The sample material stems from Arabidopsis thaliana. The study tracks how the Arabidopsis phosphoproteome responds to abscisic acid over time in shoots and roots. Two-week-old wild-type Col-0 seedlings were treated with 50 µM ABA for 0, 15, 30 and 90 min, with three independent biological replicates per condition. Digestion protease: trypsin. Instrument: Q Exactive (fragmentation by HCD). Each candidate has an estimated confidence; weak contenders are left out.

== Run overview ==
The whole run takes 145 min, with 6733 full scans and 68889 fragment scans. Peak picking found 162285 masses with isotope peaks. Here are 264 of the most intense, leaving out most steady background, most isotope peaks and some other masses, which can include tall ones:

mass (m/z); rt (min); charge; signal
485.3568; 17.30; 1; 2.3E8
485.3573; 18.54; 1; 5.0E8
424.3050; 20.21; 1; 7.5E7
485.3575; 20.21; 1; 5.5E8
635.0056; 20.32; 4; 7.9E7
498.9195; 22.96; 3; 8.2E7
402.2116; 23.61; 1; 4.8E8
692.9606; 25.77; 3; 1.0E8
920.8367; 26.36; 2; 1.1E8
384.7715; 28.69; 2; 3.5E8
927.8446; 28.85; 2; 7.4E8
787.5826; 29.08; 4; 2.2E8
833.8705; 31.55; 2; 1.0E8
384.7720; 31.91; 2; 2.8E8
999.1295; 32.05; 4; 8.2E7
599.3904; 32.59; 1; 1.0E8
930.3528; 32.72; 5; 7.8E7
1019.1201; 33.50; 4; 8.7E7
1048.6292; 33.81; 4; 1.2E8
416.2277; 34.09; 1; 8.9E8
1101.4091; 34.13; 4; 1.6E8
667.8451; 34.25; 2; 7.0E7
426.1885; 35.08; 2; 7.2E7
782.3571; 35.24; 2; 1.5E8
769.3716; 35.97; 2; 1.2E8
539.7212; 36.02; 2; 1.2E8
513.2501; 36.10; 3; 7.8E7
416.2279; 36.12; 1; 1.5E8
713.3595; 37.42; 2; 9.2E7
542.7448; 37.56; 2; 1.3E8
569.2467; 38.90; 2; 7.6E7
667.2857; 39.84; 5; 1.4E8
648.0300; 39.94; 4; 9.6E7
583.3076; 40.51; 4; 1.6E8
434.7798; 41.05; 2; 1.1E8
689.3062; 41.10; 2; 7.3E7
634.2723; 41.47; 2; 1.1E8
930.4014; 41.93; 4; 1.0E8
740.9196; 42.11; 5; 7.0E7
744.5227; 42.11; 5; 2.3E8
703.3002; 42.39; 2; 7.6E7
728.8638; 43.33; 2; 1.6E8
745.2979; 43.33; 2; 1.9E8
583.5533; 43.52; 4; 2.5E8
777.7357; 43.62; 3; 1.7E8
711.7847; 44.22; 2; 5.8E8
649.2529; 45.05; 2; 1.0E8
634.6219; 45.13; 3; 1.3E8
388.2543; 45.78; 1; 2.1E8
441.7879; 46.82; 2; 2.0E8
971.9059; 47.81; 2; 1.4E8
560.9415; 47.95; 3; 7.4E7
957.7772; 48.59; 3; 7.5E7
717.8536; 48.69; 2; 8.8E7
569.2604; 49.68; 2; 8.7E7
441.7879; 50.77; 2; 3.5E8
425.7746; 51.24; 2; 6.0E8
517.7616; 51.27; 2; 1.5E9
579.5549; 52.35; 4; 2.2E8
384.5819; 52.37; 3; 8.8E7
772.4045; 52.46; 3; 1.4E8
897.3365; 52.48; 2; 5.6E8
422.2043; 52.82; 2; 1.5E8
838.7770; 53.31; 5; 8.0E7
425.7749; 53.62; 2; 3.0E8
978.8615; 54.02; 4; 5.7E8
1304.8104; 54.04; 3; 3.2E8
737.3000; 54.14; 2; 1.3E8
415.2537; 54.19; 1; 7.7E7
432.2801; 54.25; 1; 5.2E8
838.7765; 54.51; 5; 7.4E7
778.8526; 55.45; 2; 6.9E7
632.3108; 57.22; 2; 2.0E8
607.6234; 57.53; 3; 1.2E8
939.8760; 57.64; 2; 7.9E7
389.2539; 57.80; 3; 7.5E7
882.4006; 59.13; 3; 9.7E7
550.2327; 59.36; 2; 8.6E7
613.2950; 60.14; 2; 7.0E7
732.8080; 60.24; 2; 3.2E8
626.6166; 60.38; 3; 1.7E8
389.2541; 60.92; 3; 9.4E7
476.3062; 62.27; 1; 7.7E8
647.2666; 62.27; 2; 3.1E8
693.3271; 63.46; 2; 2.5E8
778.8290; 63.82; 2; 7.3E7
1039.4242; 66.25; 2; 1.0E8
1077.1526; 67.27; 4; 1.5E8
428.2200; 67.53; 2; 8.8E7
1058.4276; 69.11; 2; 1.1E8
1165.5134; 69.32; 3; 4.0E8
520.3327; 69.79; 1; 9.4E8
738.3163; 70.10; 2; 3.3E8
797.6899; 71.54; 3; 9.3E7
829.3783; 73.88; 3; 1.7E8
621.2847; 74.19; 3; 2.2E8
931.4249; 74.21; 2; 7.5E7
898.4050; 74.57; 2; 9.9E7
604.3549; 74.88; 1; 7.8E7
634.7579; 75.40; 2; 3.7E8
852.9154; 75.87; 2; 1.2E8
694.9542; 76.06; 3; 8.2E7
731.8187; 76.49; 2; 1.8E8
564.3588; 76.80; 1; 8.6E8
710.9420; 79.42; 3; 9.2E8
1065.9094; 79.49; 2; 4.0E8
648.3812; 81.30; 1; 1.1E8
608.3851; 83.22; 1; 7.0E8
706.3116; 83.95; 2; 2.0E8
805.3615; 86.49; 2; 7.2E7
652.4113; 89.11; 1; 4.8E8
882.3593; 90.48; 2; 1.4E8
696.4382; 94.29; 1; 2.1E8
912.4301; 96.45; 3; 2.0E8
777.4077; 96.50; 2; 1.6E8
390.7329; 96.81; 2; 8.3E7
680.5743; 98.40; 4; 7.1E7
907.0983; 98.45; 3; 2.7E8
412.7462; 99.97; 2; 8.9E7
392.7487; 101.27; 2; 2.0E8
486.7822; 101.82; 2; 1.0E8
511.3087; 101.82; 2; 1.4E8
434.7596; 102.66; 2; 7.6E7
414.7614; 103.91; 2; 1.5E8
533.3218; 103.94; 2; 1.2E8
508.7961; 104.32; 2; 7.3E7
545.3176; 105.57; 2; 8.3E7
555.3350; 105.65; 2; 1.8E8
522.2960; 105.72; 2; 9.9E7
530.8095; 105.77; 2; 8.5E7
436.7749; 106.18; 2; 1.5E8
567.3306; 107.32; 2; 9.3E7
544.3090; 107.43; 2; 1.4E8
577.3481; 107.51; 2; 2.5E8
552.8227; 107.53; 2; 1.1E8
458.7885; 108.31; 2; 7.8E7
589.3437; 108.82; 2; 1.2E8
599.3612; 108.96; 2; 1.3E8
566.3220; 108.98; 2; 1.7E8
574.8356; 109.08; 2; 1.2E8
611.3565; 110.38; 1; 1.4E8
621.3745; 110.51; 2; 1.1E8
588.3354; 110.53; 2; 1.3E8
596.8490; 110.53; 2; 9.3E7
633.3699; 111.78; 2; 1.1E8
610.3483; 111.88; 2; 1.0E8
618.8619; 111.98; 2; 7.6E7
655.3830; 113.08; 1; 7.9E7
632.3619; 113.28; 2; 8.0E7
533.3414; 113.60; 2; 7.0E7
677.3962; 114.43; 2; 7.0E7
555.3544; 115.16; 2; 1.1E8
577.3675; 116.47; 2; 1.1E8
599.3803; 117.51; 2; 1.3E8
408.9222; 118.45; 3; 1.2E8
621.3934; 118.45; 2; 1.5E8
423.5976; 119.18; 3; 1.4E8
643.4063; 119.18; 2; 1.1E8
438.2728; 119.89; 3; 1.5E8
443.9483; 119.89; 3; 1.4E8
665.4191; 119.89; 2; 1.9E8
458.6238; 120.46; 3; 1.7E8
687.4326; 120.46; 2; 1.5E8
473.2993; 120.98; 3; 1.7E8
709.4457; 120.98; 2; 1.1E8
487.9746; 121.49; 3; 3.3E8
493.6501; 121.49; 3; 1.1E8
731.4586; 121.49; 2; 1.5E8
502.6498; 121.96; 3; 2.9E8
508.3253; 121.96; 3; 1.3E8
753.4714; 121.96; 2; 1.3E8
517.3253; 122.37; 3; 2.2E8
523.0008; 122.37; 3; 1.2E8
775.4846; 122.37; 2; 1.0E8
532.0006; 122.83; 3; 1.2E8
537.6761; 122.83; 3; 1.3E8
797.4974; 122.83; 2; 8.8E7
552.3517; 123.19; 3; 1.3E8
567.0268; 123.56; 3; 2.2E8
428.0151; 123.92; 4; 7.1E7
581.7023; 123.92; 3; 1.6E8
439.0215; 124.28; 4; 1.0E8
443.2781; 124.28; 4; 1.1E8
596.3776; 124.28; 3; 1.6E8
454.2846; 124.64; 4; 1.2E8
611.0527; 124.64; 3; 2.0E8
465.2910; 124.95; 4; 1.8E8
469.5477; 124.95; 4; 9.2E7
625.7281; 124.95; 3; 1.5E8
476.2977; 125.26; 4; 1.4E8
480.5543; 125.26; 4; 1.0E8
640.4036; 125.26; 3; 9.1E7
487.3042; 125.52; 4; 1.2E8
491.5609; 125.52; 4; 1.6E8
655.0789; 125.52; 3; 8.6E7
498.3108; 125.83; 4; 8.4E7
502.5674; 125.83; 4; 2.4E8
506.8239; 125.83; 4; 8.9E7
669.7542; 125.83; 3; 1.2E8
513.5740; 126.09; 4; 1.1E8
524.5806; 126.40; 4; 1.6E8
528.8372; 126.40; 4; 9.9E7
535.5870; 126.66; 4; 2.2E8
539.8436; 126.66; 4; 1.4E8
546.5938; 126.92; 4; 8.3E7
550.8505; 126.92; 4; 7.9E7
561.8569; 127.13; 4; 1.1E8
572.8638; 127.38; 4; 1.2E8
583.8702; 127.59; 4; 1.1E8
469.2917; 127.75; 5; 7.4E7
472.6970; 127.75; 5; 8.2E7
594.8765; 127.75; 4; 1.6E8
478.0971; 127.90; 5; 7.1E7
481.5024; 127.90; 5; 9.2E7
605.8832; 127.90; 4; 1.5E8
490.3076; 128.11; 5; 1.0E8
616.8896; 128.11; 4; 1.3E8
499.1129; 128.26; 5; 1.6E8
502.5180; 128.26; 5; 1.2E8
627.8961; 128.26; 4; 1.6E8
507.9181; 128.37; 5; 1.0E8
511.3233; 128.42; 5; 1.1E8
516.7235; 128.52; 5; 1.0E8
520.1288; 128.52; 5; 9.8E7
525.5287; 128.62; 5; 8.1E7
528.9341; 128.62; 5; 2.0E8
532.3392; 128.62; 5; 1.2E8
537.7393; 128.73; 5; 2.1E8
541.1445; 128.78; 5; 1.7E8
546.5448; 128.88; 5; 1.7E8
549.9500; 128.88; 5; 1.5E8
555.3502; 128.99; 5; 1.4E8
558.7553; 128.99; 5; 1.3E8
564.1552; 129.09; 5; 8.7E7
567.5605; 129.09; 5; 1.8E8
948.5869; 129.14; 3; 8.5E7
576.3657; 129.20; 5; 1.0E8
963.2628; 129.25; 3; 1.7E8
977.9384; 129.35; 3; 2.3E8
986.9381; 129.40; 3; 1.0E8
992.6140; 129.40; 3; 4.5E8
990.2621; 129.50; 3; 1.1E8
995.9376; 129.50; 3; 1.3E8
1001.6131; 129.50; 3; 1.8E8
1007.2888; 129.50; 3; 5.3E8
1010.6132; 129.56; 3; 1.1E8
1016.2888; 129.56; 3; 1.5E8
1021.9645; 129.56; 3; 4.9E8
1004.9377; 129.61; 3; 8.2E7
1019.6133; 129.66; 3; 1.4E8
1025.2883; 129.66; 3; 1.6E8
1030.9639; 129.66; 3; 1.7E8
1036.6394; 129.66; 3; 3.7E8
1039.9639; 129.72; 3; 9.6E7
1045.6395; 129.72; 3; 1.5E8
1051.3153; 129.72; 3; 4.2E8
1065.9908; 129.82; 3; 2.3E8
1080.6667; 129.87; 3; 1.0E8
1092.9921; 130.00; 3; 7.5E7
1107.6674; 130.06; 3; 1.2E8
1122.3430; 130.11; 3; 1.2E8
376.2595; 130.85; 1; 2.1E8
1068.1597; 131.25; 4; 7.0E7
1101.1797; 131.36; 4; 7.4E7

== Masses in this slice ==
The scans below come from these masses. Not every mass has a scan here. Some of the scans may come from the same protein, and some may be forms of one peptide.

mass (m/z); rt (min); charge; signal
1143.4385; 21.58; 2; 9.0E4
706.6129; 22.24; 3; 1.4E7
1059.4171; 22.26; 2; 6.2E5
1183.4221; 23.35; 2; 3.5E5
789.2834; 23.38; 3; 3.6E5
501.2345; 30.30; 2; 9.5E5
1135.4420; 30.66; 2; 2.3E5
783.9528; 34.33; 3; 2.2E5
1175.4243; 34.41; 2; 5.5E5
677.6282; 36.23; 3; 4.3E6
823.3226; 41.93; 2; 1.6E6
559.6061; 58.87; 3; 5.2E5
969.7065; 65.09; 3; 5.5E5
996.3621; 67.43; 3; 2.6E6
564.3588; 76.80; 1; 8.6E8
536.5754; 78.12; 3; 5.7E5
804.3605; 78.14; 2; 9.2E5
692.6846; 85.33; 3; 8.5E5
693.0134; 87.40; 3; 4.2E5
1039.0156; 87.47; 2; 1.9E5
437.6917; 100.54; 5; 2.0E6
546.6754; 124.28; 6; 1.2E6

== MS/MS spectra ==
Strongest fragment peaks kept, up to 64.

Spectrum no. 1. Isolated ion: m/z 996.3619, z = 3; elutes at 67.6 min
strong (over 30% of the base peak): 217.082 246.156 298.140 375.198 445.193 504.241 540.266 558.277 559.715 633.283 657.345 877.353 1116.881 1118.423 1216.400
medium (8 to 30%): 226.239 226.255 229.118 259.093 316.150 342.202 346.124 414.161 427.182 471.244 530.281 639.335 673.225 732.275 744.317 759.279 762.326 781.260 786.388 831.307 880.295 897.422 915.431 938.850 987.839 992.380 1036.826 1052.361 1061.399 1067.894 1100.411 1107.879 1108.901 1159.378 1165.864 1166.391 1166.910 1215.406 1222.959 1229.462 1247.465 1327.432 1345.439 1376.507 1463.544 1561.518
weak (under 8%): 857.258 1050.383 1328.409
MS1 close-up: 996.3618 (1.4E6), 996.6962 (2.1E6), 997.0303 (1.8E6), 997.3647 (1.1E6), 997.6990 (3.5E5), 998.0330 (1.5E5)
First choice: DTVELVEESQS(ph)ESEEGS(ph)DDEEEEAR, more likely than not, 80%; else DTVELVEES(ph)QSESEEGS(ph)DDEEEEAR, less likely, 20%
Same sequence; the site is what is uncertain.
Fragment annotation, taking the likeliest candidate:
m/z 246.156: y2
m/z 375.198: y3
m/z 504.241: y4
m/z 633.283: y5
m/z 762.326: y6
m/z 877.353: y7
m/z 992.380: y8
m/z 1159.378: y9
m/z 1216.400: y10
m/z 1345.439: y11
m/z 673.225: y11 2+
m/z 1561.518: y13
m/z 781.260: y13 2+
m/z 1036.826: y17 2+
m/z 1165.864: y19 2+
m/z 1215.406: y20 2+
m/z 217.082: b2
m/z 316.150: b3
m/z 445.193: b4
m/z 558.277: b5
m/z 657.345: b6
m/z 786.388: b7
m/z 915.431: b8
m/z 744.317: y6-H2O
m/z 1061.399: y9-H3PO4
m/z 1118.423: y10-H3PO4
m/z 559.715: y10-H3PO4 2+
m/z 1247.465: y11-H3PO4
m/z 1327.432: y11-H2O
m/z 1328.409: y11-NH3
m/z 1376.507: y12-H3PO4
m/z 1463.544: y13-H3PO4
m/z 732.275: y13-H3PO4 2+
m/z 880.295: y15-H3PO4 2+
m/z 987.839: y17-H3PO4 2+
m/z 1052.361: y18-H3PO4 2+
m/z 1116.881: y19-H3PO4 2+
m/z 1222.959: y21-H3PO4 2+
m/z 298.140: b3-H2O
m/z 427.182: b4-H2O
m/z 540.266: b5-H2O
m/z 639.335: b6-H2O
m/z 897.422: b8-H2O
m/z 530.281: a5
m/z 229.118: int(VE)
m/z 259.093: int(EE)
m/z 342.202: int(VEL)
m/z 346.124: int(EES)
m/z 471.244: int(ELVE)

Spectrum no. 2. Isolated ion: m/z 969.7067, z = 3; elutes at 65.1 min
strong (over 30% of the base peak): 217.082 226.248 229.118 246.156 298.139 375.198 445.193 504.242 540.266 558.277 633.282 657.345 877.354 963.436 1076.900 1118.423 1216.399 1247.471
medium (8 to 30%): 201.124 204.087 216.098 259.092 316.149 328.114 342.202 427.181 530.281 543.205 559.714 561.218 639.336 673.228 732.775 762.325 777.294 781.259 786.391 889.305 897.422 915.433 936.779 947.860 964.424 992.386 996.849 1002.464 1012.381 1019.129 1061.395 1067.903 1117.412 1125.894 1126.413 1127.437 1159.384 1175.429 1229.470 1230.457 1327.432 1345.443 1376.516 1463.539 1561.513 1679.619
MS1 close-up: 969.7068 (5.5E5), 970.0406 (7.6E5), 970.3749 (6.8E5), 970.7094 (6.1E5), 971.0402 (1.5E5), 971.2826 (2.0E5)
First choice: DTVELVEESQSESEEGS(ph)DDEEEEAR, almost certain, 99%
Fragment annotation:
m/z 246.156: y2
m/z 375.198: y3
m/z 504.242: y4
m/z 633.282: y5
m/z 762.325: y6
m/z 877.354: y7
m/z 992.386: y8
m/z 1159.384: y9
m/z 1216.399: y10
m/z 1345.443: y11
m/z 673.228: y11 2+
m/z 1561.513: y13
m/z 781.259: y13 2+
m/z 889.305: y15 2+
m/z 996.849: y17 2+
m/z 1125.894: y19 2+
m/z 1175.429: y20 2+
m/z 217.082: b2
m/z 316.149: b3
m/z 445.193: b4
m/z 558.277: b5
m/z 657.345: b6
m/z 786.391: b7
m/z 915.433: b8
m/z 1002.464: b9
m/z 1061.395: y9-H3PO4
m/z 1118.423: y10-H3PO4
m/z 559.714: y10-H3PO4 2+
m/z 1247.471: y11-H3PO4
m/z 1327.432: y11-H2O
m/z 1376.516: y12-H3PO4
m/z 1463.539: y13-H3PO4
m/z 1679.619: y15-H3PO4
m/z 947.860: y17-H3PO4 2+
m/z 1012.381: y18-H3PO4 2+
m/z 1076.900: y19-H3PO4 2+
m/z 298.139: b3-H2O
m/z 427.181: b4-H2O
m/z 540.266: b5-H2O
m/z 639.336: b6-H2O
m/z 897.422: b8-H2O
m/z 530.281: a5
m/z 201.124: int(TV)
m/z 216.098: int(SQ)
m/z 229.118: int(VE)
m/z 259.092: int(EE)
m/z 342.202: int(VEL)

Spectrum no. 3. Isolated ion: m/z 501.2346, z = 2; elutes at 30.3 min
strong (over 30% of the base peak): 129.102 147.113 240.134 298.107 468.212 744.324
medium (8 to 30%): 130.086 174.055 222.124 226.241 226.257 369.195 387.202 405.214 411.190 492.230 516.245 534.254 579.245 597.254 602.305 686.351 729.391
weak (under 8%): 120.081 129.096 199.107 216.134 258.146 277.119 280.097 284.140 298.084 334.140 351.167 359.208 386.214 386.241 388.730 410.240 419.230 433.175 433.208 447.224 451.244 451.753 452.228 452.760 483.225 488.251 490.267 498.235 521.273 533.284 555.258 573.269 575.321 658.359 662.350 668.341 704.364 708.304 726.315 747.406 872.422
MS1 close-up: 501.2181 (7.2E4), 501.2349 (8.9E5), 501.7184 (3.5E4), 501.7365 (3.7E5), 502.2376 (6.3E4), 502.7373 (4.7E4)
First choice: EKFEGLC(triox)K, highly likely, 90%
Fragment annotation:
m/z 147.113: y1
m/z 298.107: y2
m/z 411.190: y3
m/z 468.212: y4
m/z 597.254: y5
m/z 744.324: y6
m/z 872.422: y7
m/z 258.146: b2
m/z 405.214: b3
m/z 534.254: b4
m/z 704.364: b6
m/z 129.102: y1-H2O
m/z 130.086: y1-NH3
m/z 280.097: y2-H2O
m/z 579.245: y5-H2O
m/z 726.315: y6-H2O
m/z 240.134: b2-H2O
m/z 387.202: b3-H2O
m/z 516.245: b4-H2O
m/z 573.269: b5-H2O
m/z 686.351: b6-H2O
m/z 492.230: precursor-H2O 2+
m/z 277.119: int(FE)
m/z 334.140: int(FEG)
m/z 447.224: int(FEGL)
m/z 120.081: F immonium

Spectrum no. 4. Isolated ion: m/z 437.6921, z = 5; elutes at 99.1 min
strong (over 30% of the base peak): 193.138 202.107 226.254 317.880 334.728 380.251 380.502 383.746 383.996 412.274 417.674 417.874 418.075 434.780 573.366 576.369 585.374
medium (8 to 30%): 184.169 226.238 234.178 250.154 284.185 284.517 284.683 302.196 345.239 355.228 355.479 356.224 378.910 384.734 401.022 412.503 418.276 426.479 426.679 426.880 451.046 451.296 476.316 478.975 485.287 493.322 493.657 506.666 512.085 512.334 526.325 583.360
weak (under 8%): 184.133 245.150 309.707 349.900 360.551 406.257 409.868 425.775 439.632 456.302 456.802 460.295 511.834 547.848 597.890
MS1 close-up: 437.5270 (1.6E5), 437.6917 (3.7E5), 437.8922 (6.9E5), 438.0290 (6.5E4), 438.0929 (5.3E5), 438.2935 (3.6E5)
First choice: no peptide assigned

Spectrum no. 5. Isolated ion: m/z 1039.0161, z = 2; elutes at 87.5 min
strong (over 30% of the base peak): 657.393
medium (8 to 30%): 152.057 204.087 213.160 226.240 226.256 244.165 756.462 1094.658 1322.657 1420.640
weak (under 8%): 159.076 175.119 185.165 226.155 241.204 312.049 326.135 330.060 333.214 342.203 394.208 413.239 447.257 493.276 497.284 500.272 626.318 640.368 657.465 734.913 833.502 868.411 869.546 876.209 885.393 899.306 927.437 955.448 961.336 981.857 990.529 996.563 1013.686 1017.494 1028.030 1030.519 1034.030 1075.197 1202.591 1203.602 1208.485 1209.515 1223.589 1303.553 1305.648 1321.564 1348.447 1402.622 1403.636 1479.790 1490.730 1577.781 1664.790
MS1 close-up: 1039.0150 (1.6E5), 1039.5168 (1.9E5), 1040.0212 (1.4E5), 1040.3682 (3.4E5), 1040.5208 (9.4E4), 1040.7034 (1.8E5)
First choice: IVEASS(ph)GN(deam)GSPQLVPLNSVK, highly likely, 90%
Fragment annotation:
m/z 333.214: y3
m/z 447.257: y4
m/z 657.393: y6
m/z 756.462: y7
m/z 869.546: y8
m/z 1094.658: y10
m/z 1664.790: y16
m/z 868.411: y17 2+
m/z 213.160: b2
m/z 342.203: b3
m/z 413.239: b4
m/z 500.272: b5
m/z 1208.485: b12
m/z 1321.564: b13
m/z 1420.640: b14
m/z 640.368: y6-NH3
m/z 1479.790: y15-H3PO4
m/z 626.318: b7-H3PO4
m/z 885.393: b10-H3PO4
m/z 1223.589: b13-H3PO4
m/z 1303.553: b13-H2O
m/z 1322.657: b14-H3PO4
m/z 1402.622: b14-H2O
m/z 185.165: a2
m/z 159.076: int(AS)
m/z 1403.636: b14-H2O isotope

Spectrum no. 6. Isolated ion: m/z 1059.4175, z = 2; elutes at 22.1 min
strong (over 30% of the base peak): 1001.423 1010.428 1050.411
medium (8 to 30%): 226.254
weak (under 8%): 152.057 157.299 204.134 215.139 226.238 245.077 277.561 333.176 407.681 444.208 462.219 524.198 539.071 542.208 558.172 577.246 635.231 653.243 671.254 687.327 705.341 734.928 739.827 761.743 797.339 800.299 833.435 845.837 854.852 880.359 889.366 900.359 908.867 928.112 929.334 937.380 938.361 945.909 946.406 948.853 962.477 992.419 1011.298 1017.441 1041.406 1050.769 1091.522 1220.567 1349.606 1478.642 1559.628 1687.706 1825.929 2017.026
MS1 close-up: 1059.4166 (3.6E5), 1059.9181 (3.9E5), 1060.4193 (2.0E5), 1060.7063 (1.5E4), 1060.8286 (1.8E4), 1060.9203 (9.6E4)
First choice: EIS(ph)DDEEEEEKKDEEGK, almost certain, 99%
Fragment annotation:
m/z 204.134: y2
m/z 333.176: y3
m/z 462.219: y4
m/z 577.246: y5
m/z 705.341: y6
m/z 833.435: y7
m/z 962.477: y8
m/z 1091.522: y9
m/z 1220.567: y10
m/z 1349.606: y11
m/z 1478.642: y12
m/z 739.827: y12 2+
m/z 797.339: y13 2+
m/z 854.852: y14 2+
m/z 938.361: y15 2+
m/z 444.208: y4-H2O
m/z 687.327: y6-H2O
m/z 889.366: y15-H3PO4 2+
m/z 945.909: y16-H3PO4 2+
m/z 542.208: b5-H3PO4
m/z 671.254: b6-H3PO4
m/z 800.299: b7-H3PO4
m/z 929.334: b8-H3PO4
m/z 908.867: b15-H3PO4 2+
m/z 948.853: b15-H2O 2+
m/z 937.380: b16-H3PO4 2+
m/z 215.139: a2
m/z 1010.428: precursor-H3PO4 2+
m/z 1050.411: precursor-H2O 2+
m/z 245.077: int(DE)

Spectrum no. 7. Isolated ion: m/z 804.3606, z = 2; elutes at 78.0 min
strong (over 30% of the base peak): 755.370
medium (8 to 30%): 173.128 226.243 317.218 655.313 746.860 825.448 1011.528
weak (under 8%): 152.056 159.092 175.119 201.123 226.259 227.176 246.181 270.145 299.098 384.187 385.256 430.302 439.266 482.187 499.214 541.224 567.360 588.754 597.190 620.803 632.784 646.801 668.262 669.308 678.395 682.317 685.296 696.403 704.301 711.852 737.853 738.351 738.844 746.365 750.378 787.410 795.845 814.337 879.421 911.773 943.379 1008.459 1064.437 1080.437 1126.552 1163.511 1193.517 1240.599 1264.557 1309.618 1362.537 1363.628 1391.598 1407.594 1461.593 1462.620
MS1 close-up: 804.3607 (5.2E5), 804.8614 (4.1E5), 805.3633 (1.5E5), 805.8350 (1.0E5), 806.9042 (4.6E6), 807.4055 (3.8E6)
First choice: SLS(ph)NDWEEHLAVK, almost certain, 99%
Fragment annotation:
m/z 246.181: y2
m/z 317.218: y3
m/z 430.302: y4
m/z 567.360: y5
m/z 696.403: y6
m/z 825.448: y7
m/z 1011.528: y8
m/z 1126.552: y9
m/z 1240.599: y10
m/z 620.803: y10 2+
m/z 1407.594: y11
m/z 704.301: y11 2+
m/z 201.123: b2
m/z 597.190: b5
m/z 1362.537: b11
m/z 1461.593: b12
m/z 678.395: y6-H2O
m/z 1309.618: y11-H3PO4
m/z 655.313: y11-H3PO4 2+
m/z 711.852: y12-H3PO4 2+
m/z 270.145: b3-H3PO4
m/z 384.187: b4-H3PO4
m/z 499.214: b5-H3PO4
m/z 685.296: b6-H3PO4
m/z 814.337: b7-H3PO4
m/z 943.379: b8-H3PO4
m/z 1080.437: b9-H3PO4
m/z 1193.517: b10-H3PO4
m/z 1264.557: b11-H3PO4
m/z 632.784: b11-H3PO4 2+
m/z 1363.628: b12-H3PO4
m/z 682.317: b12-H3PO4 2+
m/z 173.128: a2
m/z 755.370: precursor-H3PO4 2+
m/z 795.845: precursor-NH3 2+
m/z 159.092: W immonium

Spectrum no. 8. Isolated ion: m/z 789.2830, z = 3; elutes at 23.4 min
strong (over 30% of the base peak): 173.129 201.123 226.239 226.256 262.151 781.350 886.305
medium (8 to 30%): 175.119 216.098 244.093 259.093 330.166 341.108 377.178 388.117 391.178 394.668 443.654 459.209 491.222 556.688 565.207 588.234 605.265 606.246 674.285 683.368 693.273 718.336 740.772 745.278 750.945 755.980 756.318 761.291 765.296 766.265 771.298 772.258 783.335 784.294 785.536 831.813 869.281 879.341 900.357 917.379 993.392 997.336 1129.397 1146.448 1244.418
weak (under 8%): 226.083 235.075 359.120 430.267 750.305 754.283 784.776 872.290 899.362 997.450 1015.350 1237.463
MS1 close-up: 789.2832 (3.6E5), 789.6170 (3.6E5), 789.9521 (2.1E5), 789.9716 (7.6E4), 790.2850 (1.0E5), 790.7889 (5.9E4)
First choice: SLEEM(ox)SGENEDNENS(ph)NNDSR, almost certain, 99%
Fragment annotation:
m/z 175.119: y1
m/z 262.151: y2
m/z 377.178: y3
m/z 491.222: y4
m/z 605.265: y5
m/z 772.258: y6
m/z 886.305: y7
m/z 443.654: y7 2+
m/z 1015.350: y8
m/z 1129.397: y9
m/z 565.207: y9 2+
m/z 1244.418: y10
m/z 201.123: b2
m/z 330.166: b3
m/z 459.209: b4
m/z 606.246: b5
m/z 693.273: b6
m/z 750.305: b7
m/z 879.341: b8
m/z 993.392: b9
m/z 1237.463: b11
m/z 674.285: y6-H3PO4
m/z 869.281: y7-NH3
m/z 394.668: y7-H3PO4 2+
m/z 917.379: y8-H3PO4
m/z 997.336: y8-H2O
m/z 556.688: y9-NH3 2+
m/z 1146.448: y10-H3PO4
m/z 831.813: y15-H3PO4 2+
m/z 872.290: y15-NH3 2+
m/z 588.234: b5-H2O
m/z 173.129: a2
m/z 216.098: int(EN-CO)
m/z 226.083: int(EN-H2O)
m/z 235.075: int(M(ox)S)
m/z 244.093: int(EN)
m/z 259.093: int(EE)
m/z 341.108: int(NED-H2O)
m/z 359.120: int(NED)

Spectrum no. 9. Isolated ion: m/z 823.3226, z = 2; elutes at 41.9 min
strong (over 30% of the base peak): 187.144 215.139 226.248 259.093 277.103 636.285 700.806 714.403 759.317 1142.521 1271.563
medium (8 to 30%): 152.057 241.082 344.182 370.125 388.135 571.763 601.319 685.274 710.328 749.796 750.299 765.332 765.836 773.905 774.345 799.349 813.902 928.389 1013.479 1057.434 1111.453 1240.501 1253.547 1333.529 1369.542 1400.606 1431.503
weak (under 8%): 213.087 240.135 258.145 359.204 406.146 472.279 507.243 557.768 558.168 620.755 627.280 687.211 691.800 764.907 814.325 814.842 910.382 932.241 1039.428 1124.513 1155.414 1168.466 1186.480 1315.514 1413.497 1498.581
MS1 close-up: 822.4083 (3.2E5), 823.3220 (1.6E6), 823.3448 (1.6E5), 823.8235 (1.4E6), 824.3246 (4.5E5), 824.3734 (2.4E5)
First choice: TIEKEIS(ph)DDEEEE, almost certain, 99%
Fragment annotation:
m/z 277.103: y2
m/z 406.146: y3
m/z 932.241: y7
m/z 1431.503: y11
m/z 215.139: b2
m/z 344.182: b3
m/z 472.279: b4
m/z 601.319: b5
m/z 714.403: b6
m/z 1111.453: b9
m/z 1240.501: b10
m/z 620.755: b10 2+
m/z 1369.542: b11
m/z 685.274: b11 2+
m/z 1498.581: b12
m/z 749.796: b12 2+
m/z 259.093: y2-H2O
m/z 388.135: y3-H2O
m/z 1333.529: y11-H3PO4
m/z 1413.497: y11-H2O
m/z 1013.479: b9-H3PO4
m/z 507.243: b9-H3PO4 2+
m/z 1142.521: b10-H3PO4
m/z 571.763: b10-H3PO4 2+
m/z 1271.563: b11-H3PO4
m/z 636.285: b11-H3PO4 2+
m/z 1400.606: b12-H3PO4
m/z 700.806: b12-H3PO4 2+
m/z 187.144: a2
m/z 240.135: int(EK-H2O)
m/z 258.145: int(EK)
m/z 750.299: b12 2+ isotope

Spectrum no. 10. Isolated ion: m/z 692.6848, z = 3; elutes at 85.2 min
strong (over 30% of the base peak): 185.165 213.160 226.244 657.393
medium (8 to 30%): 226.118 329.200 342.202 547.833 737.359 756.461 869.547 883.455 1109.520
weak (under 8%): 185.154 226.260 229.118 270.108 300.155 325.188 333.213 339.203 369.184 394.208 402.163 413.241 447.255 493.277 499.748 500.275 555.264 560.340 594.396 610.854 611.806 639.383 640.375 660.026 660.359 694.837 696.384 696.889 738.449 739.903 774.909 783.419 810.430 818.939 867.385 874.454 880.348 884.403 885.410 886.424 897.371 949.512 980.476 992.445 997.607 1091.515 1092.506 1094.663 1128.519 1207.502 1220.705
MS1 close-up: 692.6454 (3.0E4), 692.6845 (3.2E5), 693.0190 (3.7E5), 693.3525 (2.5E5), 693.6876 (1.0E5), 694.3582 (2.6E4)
Against scan 5, the neutral mass is about 0.99 Da lighter. Recurring here: that scan's b4, b5, y3, y4, y6, y7, y8 and y10. Moved by the same mass: scan 5's b12 to 1207.502.
First choice: IVEASSGNGS(ph)PQLVPLNSVK, almost certain, 98%
Fragment annotation:
m/z 333.213: y3
m/z 447.255: y4
m/z 560.340: y5
m/z 657.393: y6
m/z 329.200: y6 2+
m/z 756.461: y7
m/z 869.547: y8
m/z 997.607: y9
m/z 1094.663: y10
m/z 547.833: y10 2+
m/z 213.160: b2
m/z 342.202: b3
m/z 413.241: b4
m/z 500.275: b5
m/z 1207.502: b12
m/z 639.383: y6-H2O
m/z 738.449: y7-H2O
m/z 1220.705: y12-H3PO4
m/z 610.854: y12-H3PO4 2+
m/z 696.384: y14-H3PO4 2+
m/z 739.903: y15-H3PO4 2+
m/z 783.419: y16-H3PO4 2+
m/z 818.939: y17-H3PO4 2+
m/z 883.455: y18-H3PO4 2+
m/z 884.403: b10-H3PO4
m/z 1109.520: b12-H3PO4
m/z 185.165: a2
m/z 660.026: precursor-H3PO4 3+
m/z 226.118: int(PQ)
m/z 229.118: int(VE)
m/z 300.155: int(VEA)
m/z 325.188: int(PLN)
m/z 339.203: int(PQL)
m/z 660.359: precursor-H3PO4 3+ isotope
m/z 696.889: y14-H3PO4 2+ isotope

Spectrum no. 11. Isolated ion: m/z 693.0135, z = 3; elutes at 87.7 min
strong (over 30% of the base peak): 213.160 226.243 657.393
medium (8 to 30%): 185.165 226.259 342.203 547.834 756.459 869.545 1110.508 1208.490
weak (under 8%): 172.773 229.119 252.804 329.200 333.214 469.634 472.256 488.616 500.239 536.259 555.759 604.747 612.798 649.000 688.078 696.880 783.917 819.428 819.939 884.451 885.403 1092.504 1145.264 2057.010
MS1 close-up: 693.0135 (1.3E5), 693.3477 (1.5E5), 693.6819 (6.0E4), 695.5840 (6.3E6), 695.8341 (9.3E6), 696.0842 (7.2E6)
Same neutral mass as scan 5, in a different charge state and at about the same time. A modification may sit on another residue here, which would move the fragments between the two sites. The peaks in common include scan 5's b2, b3, b12, y3, y6, y7 and y8.
First choice: IVEAS(ph)SGN(deam)GSPQLVPLNSVK, highly likely, 90%
Fragment annotation:
m/z 333.214: y3
m/z 657.393: y6
m/z 329.200: y6 2+
m/z 756.459: y7
m/z 869.545: y8
m/z 547.834: y10 2+
m/z 213.160: b2
m/z 342.203: b3
m/z 1208.490: b12
m/z 696.880: y14-H2O 2+
m/z 783.917: y16-H3PO4 2+
m/z 819.428: y17-H3PO4 2+
m/z 885.403: b10-H3PO4
m/z 1110.508: b12-H3PO4
m/z 185.165: a2
m/z 229.119: int(VE)

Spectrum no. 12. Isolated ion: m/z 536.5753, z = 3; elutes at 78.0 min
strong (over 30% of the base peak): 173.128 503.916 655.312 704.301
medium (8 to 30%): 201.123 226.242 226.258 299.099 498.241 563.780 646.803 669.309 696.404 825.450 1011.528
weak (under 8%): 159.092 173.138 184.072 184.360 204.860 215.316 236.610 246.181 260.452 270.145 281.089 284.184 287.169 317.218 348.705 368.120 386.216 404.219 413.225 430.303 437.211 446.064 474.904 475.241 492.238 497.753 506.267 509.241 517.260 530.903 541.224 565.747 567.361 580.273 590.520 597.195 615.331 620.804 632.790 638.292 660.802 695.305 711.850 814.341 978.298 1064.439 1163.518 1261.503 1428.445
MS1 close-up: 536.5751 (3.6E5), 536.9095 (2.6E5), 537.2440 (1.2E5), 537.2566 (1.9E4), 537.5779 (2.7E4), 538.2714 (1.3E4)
The same neutral mass as scan 7, at another charge and at about the same time. The peaks in common include scan 7's y3, y4, y5, y6, y7, y8, y10 2+ and y11 2+.
First choice: SLS(ph)NDWEEHLAVK, almost certain, 99%
Fragment annotation:
m/z 246.181: y2
m/z 317.218: y3
m/z 430.303: y4
m/z 567.361: y5
m/z 284.184: y5 2+
m/z 696.404: y6
m/z 348.705: y6 2+
m/z 825.450: y7
m/z 413.225: y7 2+
m/z 1011.528: y8
m/z 506.267: y8 2+
m/z 563.780: y9 2+
m/z 620.804: y10 2+
m/z 704.301: y11 2+
m/z 201.123: b2
m/z 368.120: b3
m/z 597.195: b5
m/z 404.219: y7-H2O 2+
m/z 497.753: y8-NH3 2+
m/z 655.312: y11-H3PO4 2+
m/z 711.850: y12-H3PO4 2+
m/z 270.145: b3-H3PO4
m/z 814.341: b7-H3PO4
m/z 632.790: b11-H3PO4 2+
m/z 173.128: a2
m/z 503.916: precursor-H3PO4 3+
m/z 530.903: precursor-NH3 3+
m/z 281.089: int(LS(ph))
m/z 159.092: W immonium

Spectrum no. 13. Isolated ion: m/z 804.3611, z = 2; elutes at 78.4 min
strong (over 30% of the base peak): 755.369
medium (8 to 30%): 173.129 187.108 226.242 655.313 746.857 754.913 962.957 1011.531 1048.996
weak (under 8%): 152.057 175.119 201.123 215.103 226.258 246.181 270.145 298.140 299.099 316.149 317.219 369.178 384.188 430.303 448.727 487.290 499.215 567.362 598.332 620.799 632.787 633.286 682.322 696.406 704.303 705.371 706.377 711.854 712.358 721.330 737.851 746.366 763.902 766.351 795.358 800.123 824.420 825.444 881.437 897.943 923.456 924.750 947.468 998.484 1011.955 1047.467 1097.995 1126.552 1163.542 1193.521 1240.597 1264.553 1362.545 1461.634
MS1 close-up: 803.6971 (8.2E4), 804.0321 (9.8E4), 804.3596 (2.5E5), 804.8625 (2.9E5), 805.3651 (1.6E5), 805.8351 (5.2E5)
Same precursor as scan 7 and at about the same time. The peaks in common include that scan's y5, y6, y7, y8, y9, y10, y10 2+ and y11 2+.
First choice: SLS(ph)NDWEEHLAVK, almost certain, 99%
Fragment annotation:
m/z 246.181: y2
m/z 317.219: y3
m/z 430.303: y4
m/z 567.362: y5
m/z 696.406: y6
m/z 825.444: y7
m/z 1011.531: y8
m/z 1126.552: y9
m/z 1240.597: y10
m/z 620.799: y10 2+
m/z 704.303: y11 2+
m/z 201.123: b2
m/z 1362.545: b11
m/z 655.313: y11-H3PO4 2+
m/z 711.854: y12-H3PO4 2+
m/z 270.145: b3-H3PO4
m/z 384.188: b4-H3PO4
m/z 499.215: b5-H3PO4
m/z 1193.521: b10-H3PO4
m/z 1264.553: b11-H3PO4
m/z 632.787: b11-H3PO4 2+
m/z 682.322: b12-H3PO4 2+
m/z 173.129: a2
m/z 755.369: precursor-H3PO4 2+
m/z 795.358: precursor-H2O 2+
m/z 633.286: b11-H3PO4 2+ isotope
m/z 712.358: y12-H3PO4 2+ isotope

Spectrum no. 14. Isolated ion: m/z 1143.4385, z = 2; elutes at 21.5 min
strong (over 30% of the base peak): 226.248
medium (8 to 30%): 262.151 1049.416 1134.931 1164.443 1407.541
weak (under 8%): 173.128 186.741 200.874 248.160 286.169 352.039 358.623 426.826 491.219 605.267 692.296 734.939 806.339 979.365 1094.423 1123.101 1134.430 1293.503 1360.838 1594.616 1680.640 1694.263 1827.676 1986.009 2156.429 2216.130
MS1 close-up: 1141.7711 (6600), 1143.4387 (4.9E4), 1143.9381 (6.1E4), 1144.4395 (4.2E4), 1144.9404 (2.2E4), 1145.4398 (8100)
Against scan 8, this peptide measures about 79.96 Da lighter. The peaks in common include that scan's y2, y4 and y5. Shifted by that mass: scan 8's y6 to 692.296, y7 to 806.339, y9 to 1049.416, y10 to 1164.443.
First choice: SLEEM(ox)SGENEDNENSNNDSR, almost certain, 99%
Fragment annotation:
m/z 262.151: y2
m/z 491.219: y4
m/z 605.267: y5
m/z 692.296: y6
m/z 806.339: y7
m/z 1049.416: y9
m/z 1164.443: y10
m/z 1293.503: y11
m/z 1407.541: y12
m/z 1680.640: y15
m/z 1827.676: y16
m/z 173.128: a2
m/z 1134.430: precursor-H2O 2+
m/z 1134.931: precursor-NH3 2+

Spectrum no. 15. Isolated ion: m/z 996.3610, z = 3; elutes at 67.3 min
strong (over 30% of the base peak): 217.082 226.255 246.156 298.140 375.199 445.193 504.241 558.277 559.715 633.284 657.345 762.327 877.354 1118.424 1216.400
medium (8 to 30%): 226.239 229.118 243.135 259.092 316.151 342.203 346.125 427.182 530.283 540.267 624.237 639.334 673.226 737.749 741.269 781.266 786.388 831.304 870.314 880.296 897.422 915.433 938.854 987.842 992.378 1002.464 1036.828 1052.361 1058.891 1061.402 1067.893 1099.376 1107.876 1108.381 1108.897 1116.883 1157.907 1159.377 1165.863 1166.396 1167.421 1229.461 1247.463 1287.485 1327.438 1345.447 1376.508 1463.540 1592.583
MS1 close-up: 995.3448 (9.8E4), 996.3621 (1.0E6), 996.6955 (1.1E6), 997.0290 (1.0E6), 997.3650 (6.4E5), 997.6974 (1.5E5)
Against scan 2, this peptide measures about 79.96 Da heavier. Shared peaks include that scan's y6, y7, y8, y9, y10, y11, y11 2+ and y13 2+. Shifted by that mass, divided by the ion's charge: scan 2's y17 2+ to 1036.828, y19 2+ to 1165.863.
First choice: DTVELVEESQS(ph)ESEEGS(ph)DDEEEEAR, almost certain, 98%
Fragment annotation:
m/z 246.156: y2
m/z 375.199: y3
m/z 504.241: y4
m/z 633.284: y5
m/z 762.327: y6
m/z 877.354: y7
m/z 992.378: y8
m/z 1159.377: y9
m/z 1216.400: y10
m/z 1345.447: y11
m/z 673.226: y11 2+
m/z 737.749: y12 2+
m/z 781.266: y13 2+
m/z 1036.828: y17 2+
m/z 1165.863: y19 2+
m/z 217.082: b2
m/z 316.151: b3
m/z 445.193: b4
m/z 558.277: b5
m/z 657.345: b6
m/z 786.388: b7
m/z 915.433: b8
m/z 1002.464: b9
m/z 1061.402: y9-H3PO4
m/z 1118.424: y10-H3PO4
m/z 559.715: y10-H3PO4 2+
m/z 1247.463: y11-H3PO4
m/z 1327.438: y11-H2O
m/z 624.237: y11-H3PO4 2+
m/z 1376.508: y12-H3PO4
m/z 1463.540: y13-H3PO4
m/z 1592.583: y14-H3PO4
m/z 880.296: y15-H3PO4 2+
m/z 987.842: y17-H3PO4 2+
m/z 1052.361: y18-H3PO4 2+
m/z 1116.883: y19-H3PO4 2+
m/z 1287.485: y22-H3PO4 2+
m/z 298.140: b3-H2O
m/z 427.182: b4-H2O
m/z 540.267: b5-H2O
m/z 639.334: b6-H2O
m/z 897.422: b8-H2O
m/z 530.283: a5
m/z 229.118: int(VE)
m/z 243.135: int(EL)
m/z 259.092: int(EE)
m/z 342.203: int(VEL)
m/z 346.125: int(EES)

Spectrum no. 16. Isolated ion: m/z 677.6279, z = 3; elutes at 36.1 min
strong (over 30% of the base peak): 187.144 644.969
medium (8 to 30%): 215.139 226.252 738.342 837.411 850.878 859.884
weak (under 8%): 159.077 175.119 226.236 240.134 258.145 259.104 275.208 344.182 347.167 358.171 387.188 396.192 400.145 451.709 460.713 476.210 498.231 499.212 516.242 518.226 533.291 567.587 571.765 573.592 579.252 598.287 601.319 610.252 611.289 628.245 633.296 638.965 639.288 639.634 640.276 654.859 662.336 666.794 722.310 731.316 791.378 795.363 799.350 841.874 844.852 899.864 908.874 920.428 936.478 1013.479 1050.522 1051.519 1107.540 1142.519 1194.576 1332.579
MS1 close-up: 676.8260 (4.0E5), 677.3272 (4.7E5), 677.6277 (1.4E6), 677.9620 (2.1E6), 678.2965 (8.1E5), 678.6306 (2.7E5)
Relative to scan 9, the neutral mass is about 385.23 Da heavier. Shared peaks include scan 9's b2, b3 and b5. Moved by the same mass: scan 9's y2 to 662.336 (y5 here), y3 to 791.378 (y6 here).
First choice: TIEKEIS(ph)DDEEEEEKK, almost certain, 99%
Fragment annotation:
m/z 275.208: y2
m/z 533.291: y4
m/z 662.336: y5
m/z 791.378: y6
m/z 396.192: y6 2+
m/z 920.428: y7
m/z 460.713: y7 2+
m/z 518.226: y8 2+
m/z 908.874: y14 2+
m/z 215.139: b2
m/z 344.182: b3
m/z 601.319: b5
m/z 258.145: y4-H2O 2+
m/z 387.188: y6-H2O 2+
m/z 451.709: y7-H2O 2+
m/z 610.252: y10-H3PO4 2+
m/z 1332.579: y11-H3PO4
m/z 666.794: y11-H3PO4 2+
m/z 731.316: y12-H3PO4 2+
m/z 795.363: y13-H3PO4 2+
m/z 859.884: y14-H3PO4 2+
m/z 899.864: y14-H2O 2+
m/z 1013.479: b9-H3PO4
m/z 1142.519: b10-H3PO4
m/z 571.765: b10-H3PO4 2+
m/z 187.144: a2
m/z 644.969: precursor-H3PO4 3+
Looks chimeric with: SASGNVVVYEGDR, charge 2, m/z 676.83; its peaks: b2 159.077, y1 175.119, y3 347.167, y4 476.210, b6 516.242, y6 738.342, y7 837.411, y8 936.478, y9 1050.522, y10 1107.540, y11 1194.576

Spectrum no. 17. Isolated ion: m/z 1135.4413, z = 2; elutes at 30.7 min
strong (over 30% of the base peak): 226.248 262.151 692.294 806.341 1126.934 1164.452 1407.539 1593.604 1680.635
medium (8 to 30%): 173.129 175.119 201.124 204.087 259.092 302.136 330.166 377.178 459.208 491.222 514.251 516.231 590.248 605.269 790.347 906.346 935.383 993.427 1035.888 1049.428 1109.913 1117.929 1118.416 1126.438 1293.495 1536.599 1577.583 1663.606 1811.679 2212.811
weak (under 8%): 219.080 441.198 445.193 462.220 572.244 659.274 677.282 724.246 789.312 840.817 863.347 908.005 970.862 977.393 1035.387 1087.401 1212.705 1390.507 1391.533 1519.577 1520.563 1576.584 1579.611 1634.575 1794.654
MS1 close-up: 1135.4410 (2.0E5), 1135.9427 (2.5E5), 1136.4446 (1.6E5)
Against scan 14, the neutral mass is about 15.99 Da lighter. The peaks in common include scan 14's y5, y6, y7, y9, y10, y11, y12 and y15. Moved by the same mass: scan 14's y16 to 1811.679.
First choice: SLEEMSGENEDNENSNNDSR, almost certain, 99%
Fragment annotation:
m/z 175.119: y1
m/z 262.151: y2
m/z 377.178: y3
m/z 491.222: y4
m/z 605.269: y5
m/z 692.294: y6
m/z 806.341: y7
m/z 935.383: y8
m/z 1049.428: y9
m/z 1164.452: y10
m/z 1293.495: y11
m/z 1407.539: y12
m/z 1593.604: y14
m/z 1680.635: y15
m/z 840.817: y15 2+
m/z 1811.679: y16
m/z 906.346: y16 2+
m/z 970.862: y17 2+
m/z 1035.387: y18 2+
m/z 201.124: b2
m/z 330.166: b3
m/z 459.208: b4
m/z 590.248: b5
m/z 677.282: b6
m/z 863.347: b8
m/z 977.393: b9
m/z 789.312: y7-NH3
m/z 1390.507: y12-NH3
m/z 1576.584: y14-NH3
m/z 1663.606: y15-NH3
m/z 1794.654: y16-NH3
m/z 441.198: b4-H2O
m/z 572.244: b5-H2O
m/z 659.274: b6-H2O
m/z 173.129: a2
m/z 1126.438: precursor-H2O 2+
m/z 1126.934: precursor-NH3 2+
m/z 219.080: int(MS)
m/z 259.092: int(EE)
m/z 1035.888: y18 2+ isotope

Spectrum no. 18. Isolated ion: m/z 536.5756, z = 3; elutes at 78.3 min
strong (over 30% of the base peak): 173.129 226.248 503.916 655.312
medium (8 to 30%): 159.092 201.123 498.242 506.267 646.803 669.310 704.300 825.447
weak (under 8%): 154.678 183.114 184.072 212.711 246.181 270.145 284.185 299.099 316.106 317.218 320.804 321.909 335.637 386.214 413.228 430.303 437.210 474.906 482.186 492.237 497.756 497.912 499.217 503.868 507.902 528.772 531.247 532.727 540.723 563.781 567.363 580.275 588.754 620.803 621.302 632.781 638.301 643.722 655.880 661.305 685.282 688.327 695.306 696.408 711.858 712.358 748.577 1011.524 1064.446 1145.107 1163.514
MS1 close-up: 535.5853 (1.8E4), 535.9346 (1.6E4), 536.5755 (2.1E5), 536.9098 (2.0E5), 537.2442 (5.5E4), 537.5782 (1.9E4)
The same precursor as scan 12 and at about the same time. The peaks in common include that scan's y6, y7, y7 2+, y8, y8 2+, y9 2+, y10 2+ and y11 2+.
First choice: SLS(ph)NDWEEHLAVK, almost certain, 99%
Fragment annotation:
m/z 246.181: y2
m/z 317.218: y3
m/z 430.303: y4
m/z 567.363: y5
m/z 284.185: y5 2+
m/z 696.408: y6
m/z 825.447: y7
m/z 413.228: y7 2+
m/z 1011.524: y8
m/z 506.267: y8 2+
m/z 563.781: y9 2+
m/z 620.803: y10 2+
m/z 704.300: y11 2+
m/z 201.123: b2
m/z 497.756: y8-NH3 2+
m/z 655.312: y11-H3PO4 2+
m/z 711.858: y12-H3PO4 2+
m/z 183.114: b2-H2O
m/z 270.145: b3-H3PO4
m/z 499.217: b5-H3PO4
m/z 540.723: b9-H3PO4 2+
m/z 632.781: b11-H3PO4 2+
m/z 173.129: a2
m/z 503.916: precursor-H3PO4 3+
m/z 159.092: W immonium
m/z 621.302: y10 2+ isotope
m/z 712.358: y12-H3PO4 2+ isotope

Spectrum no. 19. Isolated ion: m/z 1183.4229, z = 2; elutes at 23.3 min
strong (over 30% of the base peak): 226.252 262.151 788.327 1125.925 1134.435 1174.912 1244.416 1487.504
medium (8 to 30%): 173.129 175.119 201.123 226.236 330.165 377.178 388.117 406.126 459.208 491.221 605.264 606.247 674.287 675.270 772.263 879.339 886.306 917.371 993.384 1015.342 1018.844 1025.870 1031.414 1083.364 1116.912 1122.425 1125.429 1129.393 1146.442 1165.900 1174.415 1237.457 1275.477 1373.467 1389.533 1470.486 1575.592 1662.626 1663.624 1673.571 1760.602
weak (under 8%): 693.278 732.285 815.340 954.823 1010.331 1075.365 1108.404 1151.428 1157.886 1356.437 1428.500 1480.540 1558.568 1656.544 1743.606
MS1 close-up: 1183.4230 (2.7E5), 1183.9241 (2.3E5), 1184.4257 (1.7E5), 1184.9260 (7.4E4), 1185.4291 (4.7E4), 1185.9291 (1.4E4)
Same neutral mass as scan 8, at another charge and at about the same time. Recurring here: that scan's y3, y4, y5, y6, y7, y8, y9 and y10.
First choice: SLEEM(ox)SGENEDNENS(ph)NNDSR, almost certain, 99%
Fragment annotation:
m/z 175.119: y1
m/z 262.151: y2
m/z 377.178: y3
m/z 491.221: y4
m/z 605.264: y5
m/z 772.263: y6
m/z 886.306: y7
m/z 1015.342: y8
m/z 1129.393: y9
m/z 1244.416: y10
m/z 1373.467: y11
m/z 1487.504: y12
m/z 1673.571: y14
m/z 1760.602: y15
m/z 1018.844: y17 2+
m/z 1083.364: y18 2+
m/z 201.123: b2
m/z 330.165: b3
m/z 459.208: b4
m/z 606.247: b5
m/z 693.278: b6
m/z 879.339: b8
m/z 993.384: b9
m/z 1122.425: b10
m/z 1237.457: b11
m/z 1480.540: b13
m/z 674.287: y6-H3PO4
m/z 788.327: y7-H3PO4
m/z 917.371: y8-H3PO4
m/z 1031.414: y9-H3PO4
m/z 1146.442: y10-H3PO4
m/z 1275.477: y11-H3PO4
m/z 1356.437: y11-NH3
m/z 1389.533: y12-H3PO4
m/z 1470.486: y12-NH3
m/z 1575.592: y14-H3PO4
m/z 1656.544: y14-NH3
m/z 1662.626: y15-H3PO4
m/z 1010.331: y17-NH3 2+
m/z 675.270: b6-H2O
m/z 732.285: b7-H2O
m/z 815.340: b8-CH4SO
m/z 173.129: a2
m/z 1134.435: precursor-H3PO4 2+
m/z 1151.428: precursor-CH4SO 2+
m/z 1174.415: precursor-H2O 2+
m/z 1174.912: precursor-NH3 2+
m/z 388.117: int(EEM(ox)-H2O)
m/z 406.126: int(EEM(ox))
m/z 1663.624: y15-H3PO4 isotope

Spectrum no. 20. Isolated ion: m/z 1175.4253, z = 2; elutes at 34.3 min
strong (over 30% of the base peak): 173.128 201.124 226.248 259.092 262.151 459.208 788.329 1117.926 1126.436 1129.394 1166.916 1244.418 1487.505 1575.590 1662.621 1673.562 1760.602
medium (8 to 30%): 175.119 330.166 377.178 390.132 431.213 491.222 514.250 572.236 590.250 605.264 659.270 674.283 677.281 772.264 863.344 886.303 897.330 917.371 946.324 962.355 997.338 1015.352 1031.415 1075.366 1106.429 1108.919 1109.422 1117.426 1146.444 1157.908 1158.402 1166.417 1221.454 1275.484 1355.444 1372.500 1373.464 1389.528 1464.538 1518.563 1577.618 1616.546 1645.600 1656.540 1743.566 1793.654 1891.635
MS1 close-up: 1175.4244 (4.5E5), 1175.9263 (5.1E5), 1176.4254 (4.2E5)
Relative to scan 8, this peptide measures about 15.99 Da lighter. The peaks in common include that scan's y3, y4, y5, y6, y7, y8, y9 and y10. Shifted by that mass: that scan's b5 to 590.250, b6 to 677.281, b8 to 863.344, b11 to 1221.454.
First choice: SLEEMSGENEDNENS(ph)NNDSR, almost certain, 99%
Fragment annotation:
m/z 175.119: y1
m/z 262.151: y2
m/z 377.178: y3
m/z 491.222: y4
m/z 605.264: y5
m/z 772.264: y6
m/z 886.303: y7
m/z 1015.352: y8
m/z 1129.394: y9
m/z 1244.418: y10
m/z 1373.464: y11
m/z 1487.505: y12
m/z 1616.546: y13
m/z 1673.562: y14
m/z 1760.602: y15
m/z 1891.635: y16
m/z 946.324: y16 2+
m/z 1075.366: y18 2+
m/z 201.124: b2
m/z 330.166: b3
m/z 459.208: b4
m/z 590.250: b5
m/z 677.281: b6
m/z 863.344: b8
m/z 1106.429: b10
m/z 1221.454: b11
m/z 1464.538: b13
m/z 674.283: y6-H3PO4
m/z 788.329: y7-H3PO4
m/z 917.371: y8-H3PO4
m/z 997.338: y8-H2O
m/z 1031.415: y9-H3PO4
m/z 1146.444: y10-H3PO4
m/z 1275.484: y11-H3PO4
m/z 1355.444: y11-H2O
m/z 1389.528: y12-H3PO4
m/z 1518.563: y13-H3PO4
m/z 1575.590: y14-H3PO4
m/z 1656.540: y14-NH3
m/z 1662.621: y15-H3PO4
m/z 1743.566: y15-NH3
m/z 1793.654: y16-H3PO4
m/z 897.330: y16-H3PO4 2+
m/z 572.236: b5-H2O
m/z 659.270: b6-H2O
m/z 173.128: a2
m/z 431.213: a4
m/z 1126.436: precursor-H3PO4 2+
m/z 1166.417: precursor-H2O 2+
m/z 1166.916: precursor-NH3 2+
m/z 259.092: int(EE)
m/z 390.132: int(EEM)

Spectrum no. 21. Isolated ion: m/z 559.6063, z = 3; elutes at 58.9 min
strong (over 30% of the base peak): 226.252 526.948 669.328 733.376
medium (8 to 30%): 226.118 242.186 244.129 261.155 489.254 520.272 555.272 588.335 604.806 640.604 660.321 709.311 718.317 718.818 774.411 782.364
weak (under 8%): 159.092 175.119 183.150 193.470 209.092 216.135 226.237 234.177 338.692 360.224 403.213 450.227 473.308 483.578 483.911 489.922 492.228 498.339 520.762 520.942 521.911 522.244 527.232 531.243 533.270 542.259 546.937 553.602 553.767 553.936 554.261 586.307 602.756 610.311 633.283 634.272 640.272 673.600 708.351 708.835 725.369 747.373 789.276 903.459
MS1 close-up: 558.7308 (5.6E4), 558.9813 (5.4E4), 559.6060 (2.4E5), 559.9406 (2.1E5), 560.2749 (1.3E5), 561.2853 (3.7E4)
First choice: IKEVS(ph)HEWDLVNK, almost certain, 99%
Fragment annotation:
m/z 261.155: y2
m/z 360.224: y3
m/z 473.308: y4
m/z 588.335: y5
m/z 774.411: y6
m/z 903.459: y7
m/z 520.762: y8 2+
m/z 718.317: y11 2+
m/z 782.364: y12 2+
m/z 521.911: y12 3+
m/z 242.186: b2
m/z 602.756: b9 2+
m/z 708.835: b11 2+
m/z 244.129: y2-NH3
m/z 555.272: y9-H3PO4 2+
m/z 604.806: y10-H3PO4 2+
m/z 669.328: y11-H3PO4 2+
m/z 709.311: y11-H2O 2+
m/z 733.376: y12-H3PO4 2+
m/z 338.692: b6-H3PO4 2+
m/z 403.213: b7-H3PO4 2+
m/z 553.767: b9-H3PO4 2+
m/z 610.311: b10-H3PO4 2+
m/z 526.948: precursor-H3PO4 3+
m/z 553.602: precursor-H2O 3+
m/z 553.936: precursor-NH3 3+
m/z 159.092: W immonium
m/z 522.244: y12 3+ isotope
m/z 718.818: y11 2+ isotope

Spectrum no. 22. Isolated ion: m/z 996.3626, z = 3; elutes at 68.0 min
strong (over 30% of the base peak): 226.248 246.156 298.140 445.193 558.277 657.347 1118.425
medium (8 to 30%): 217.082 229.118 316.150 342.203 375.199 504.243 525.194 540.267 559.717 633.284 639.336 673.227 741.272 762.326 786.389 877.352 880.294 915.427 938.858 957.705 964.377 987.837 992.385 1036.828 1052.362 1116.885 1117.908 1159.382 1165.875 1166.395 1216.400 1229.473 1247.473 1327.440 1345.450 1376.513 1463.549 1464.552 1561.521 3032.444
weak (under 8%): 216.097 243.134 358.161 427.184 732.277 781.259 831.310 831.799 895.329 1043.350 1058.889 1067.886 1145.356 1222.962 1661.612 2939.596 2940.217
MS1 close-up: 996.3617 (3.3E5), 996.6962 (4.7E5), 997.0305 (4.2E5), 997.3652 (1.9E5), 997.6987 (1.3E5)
The same precursor as scan 15. Recurring here: scan 15's y8, y9, y10, y11, y11 2+, y13 2+, y17 2+ and y19 2+.
First choice: DTVELVEESQS(ph)ESEEGS(ph)DDEEEEAR, highly likely, 85%; else DTVELVEES(ph)QSESEEGS(ph)DDEEEEAR, less likely, 15%
Same sequence; the site is what is uncertain.
Fragment annotation, taking the likeliest candidate:
m/z 246.156: y2
m/z 375.199: y3
m/z 504.243: y4
m/z 633.284: y5
m/z 762.326: y6
m/z 877.352: y7
m/z 992.385: y8
m/z 1159.382: y9
m/z 1216.400: y10
m/z 1345.450: y11
m/z 673.227: y11 2+
m/z 1561.521: y13
m/z 781.259: y13 2+
m/z 1036.828: y17 2+
m/z 1165.875: y19 2+
m/z 217.082: b2
m/z 316.150: b3
m/z 445.193: b4
m/z 558.277: b5
m/z 657.347: b6
m/z 786.389: b7
m/z 915.427: b8
m/z 1118.425: y10-H3PO4
m/z 559.717: y10-H3PO4 2+
m/z 1247.473: y11-H3PO4
m/z 1327.440: y11-H2O
m/z 1376.513: y12-H3PO4
m/z 1463.549: y13-H3PO4
m/z 732.277: y13-H3PO4 2+
m/z 880.294: y15-H3PO4 2+
m/z 987.837: y17-H3PO4 2+
m/z 1052.362: y18-H3PO4 2+
m/z 1116.885: y19-H3PO4 2+
m/z 1222.962: y21-H3PO4 2+
m/z 298.140: b3-H2O
m/z 427.184: b4-H2O
m/z 540.267: b5-H2O
m/z 639.336: b6-H2O
m/z 216.097: int(SQ)
m/z 229.118: int(VE)
m/z 243.134: int(EL)
m/z 342.203: int(VEL)
m/z 358.161: int(VEE)
m/z 1464.552: y13-H3PO4 isotope

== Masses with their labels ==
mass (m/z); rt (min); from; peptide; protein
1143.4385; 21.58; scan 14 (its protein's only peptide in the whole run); SLEEM(ox)SGENEDNENSNNDSR; PHT1-4 (rests on one peptide)
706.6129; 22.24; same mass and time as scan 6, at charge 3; EIS(ph)DDEEEEEKKDEEGK; HSP90-2 (or a close relative)
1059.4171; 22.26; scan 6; EIS(ph)DDEEEEEKKDEEGK; HSP90-2 (or a close relative)
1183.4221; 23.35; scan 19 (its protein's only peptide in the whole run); SLEEM(ox)SGENEDNENS(ph)NNDSR; PHT1-4 (rests on one peptide)
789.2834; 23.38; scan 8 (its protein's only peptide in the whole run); SLEEM(ox)SGENEDNENS(ph)NNDSR; PHT1-4 (rests on one peptide)
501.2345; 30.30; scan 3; EKFEGLC(triox)K; HSP90-2 (or a close relative)
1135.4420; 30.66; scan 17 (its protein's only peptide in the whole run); SLEEMSGENEDNENSNNDSR; PHT1-4 (rests on one peptide)
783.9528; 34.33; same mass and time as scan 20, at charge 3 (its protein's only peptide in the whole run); SLEEMSGENEDNENS(ph)NNDSR; PHT1-4 (rests on one peptide)
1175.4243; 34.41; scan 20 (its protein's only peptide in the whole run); SLEEMSGENEDNENS(ph)NNDSR; PHT1-4 (rests on one peptide)
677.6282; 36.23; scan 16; TIEKEIS(ph)DDEEEEEKK; HSP90-2 (or a close relative)
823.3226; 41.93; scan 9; TIEKEIS(ph)DDEEEE; HSP90-2 (or a close relative)
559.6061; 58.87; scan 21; IKEVS(ph)HEWDLVNK; HSP90-2 (or a close relative)
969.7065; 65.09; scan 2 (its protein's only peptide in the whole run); DTVELVEESQSESEEGS(ph)DDEEEEAR; ALB3 (rests on one peptide)
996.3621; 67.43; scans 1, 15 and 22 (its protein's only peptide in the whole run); DTVELVEESQS(ph)ESEEGS(ph)DDEEEEAR; ALB3 (rests on one peptide)
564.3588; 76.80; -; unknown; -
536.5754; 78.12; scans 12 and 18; SLS(ph)NDWEEHLAVK; HSP90-2 (or a close relative)
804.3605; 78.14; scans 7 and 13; SLS(ph)NDWEEHLAVK; HSP90-2 (or a close relative)
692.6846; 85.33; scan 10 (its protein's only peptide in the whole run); IVEASSGNGS(ph)PQLVPLNSVK; hypothetical protein (A0A7G2EJB3) (rests on one peptide)
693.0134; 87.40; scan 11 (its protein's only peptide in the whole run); IVEAS(ph)SGN(deam)GSPQLVPLNSVK; hypothetical protein (A0A7G2EJB3) (rests on one peptide)
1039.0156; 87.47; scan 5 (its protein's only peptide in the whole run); IVEASS(ph)GN(deam)GSPQLVPLNSVK; hypothetical protein (A0A7G2EJB3) (rests on one peptide)
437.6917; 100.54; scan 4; unknown; -
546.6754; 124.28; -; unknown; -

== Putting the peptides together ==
- Scans 3, 6, 7, 9, 12, 13, 16, 18 and 21: 6 peptides of Heat shock protein 90-2 (HSP90-2, P55737). These scans cover residues 213-233, 251-263, 286-298 and 537-544 of its 699 residues. Each could also come from a close relative.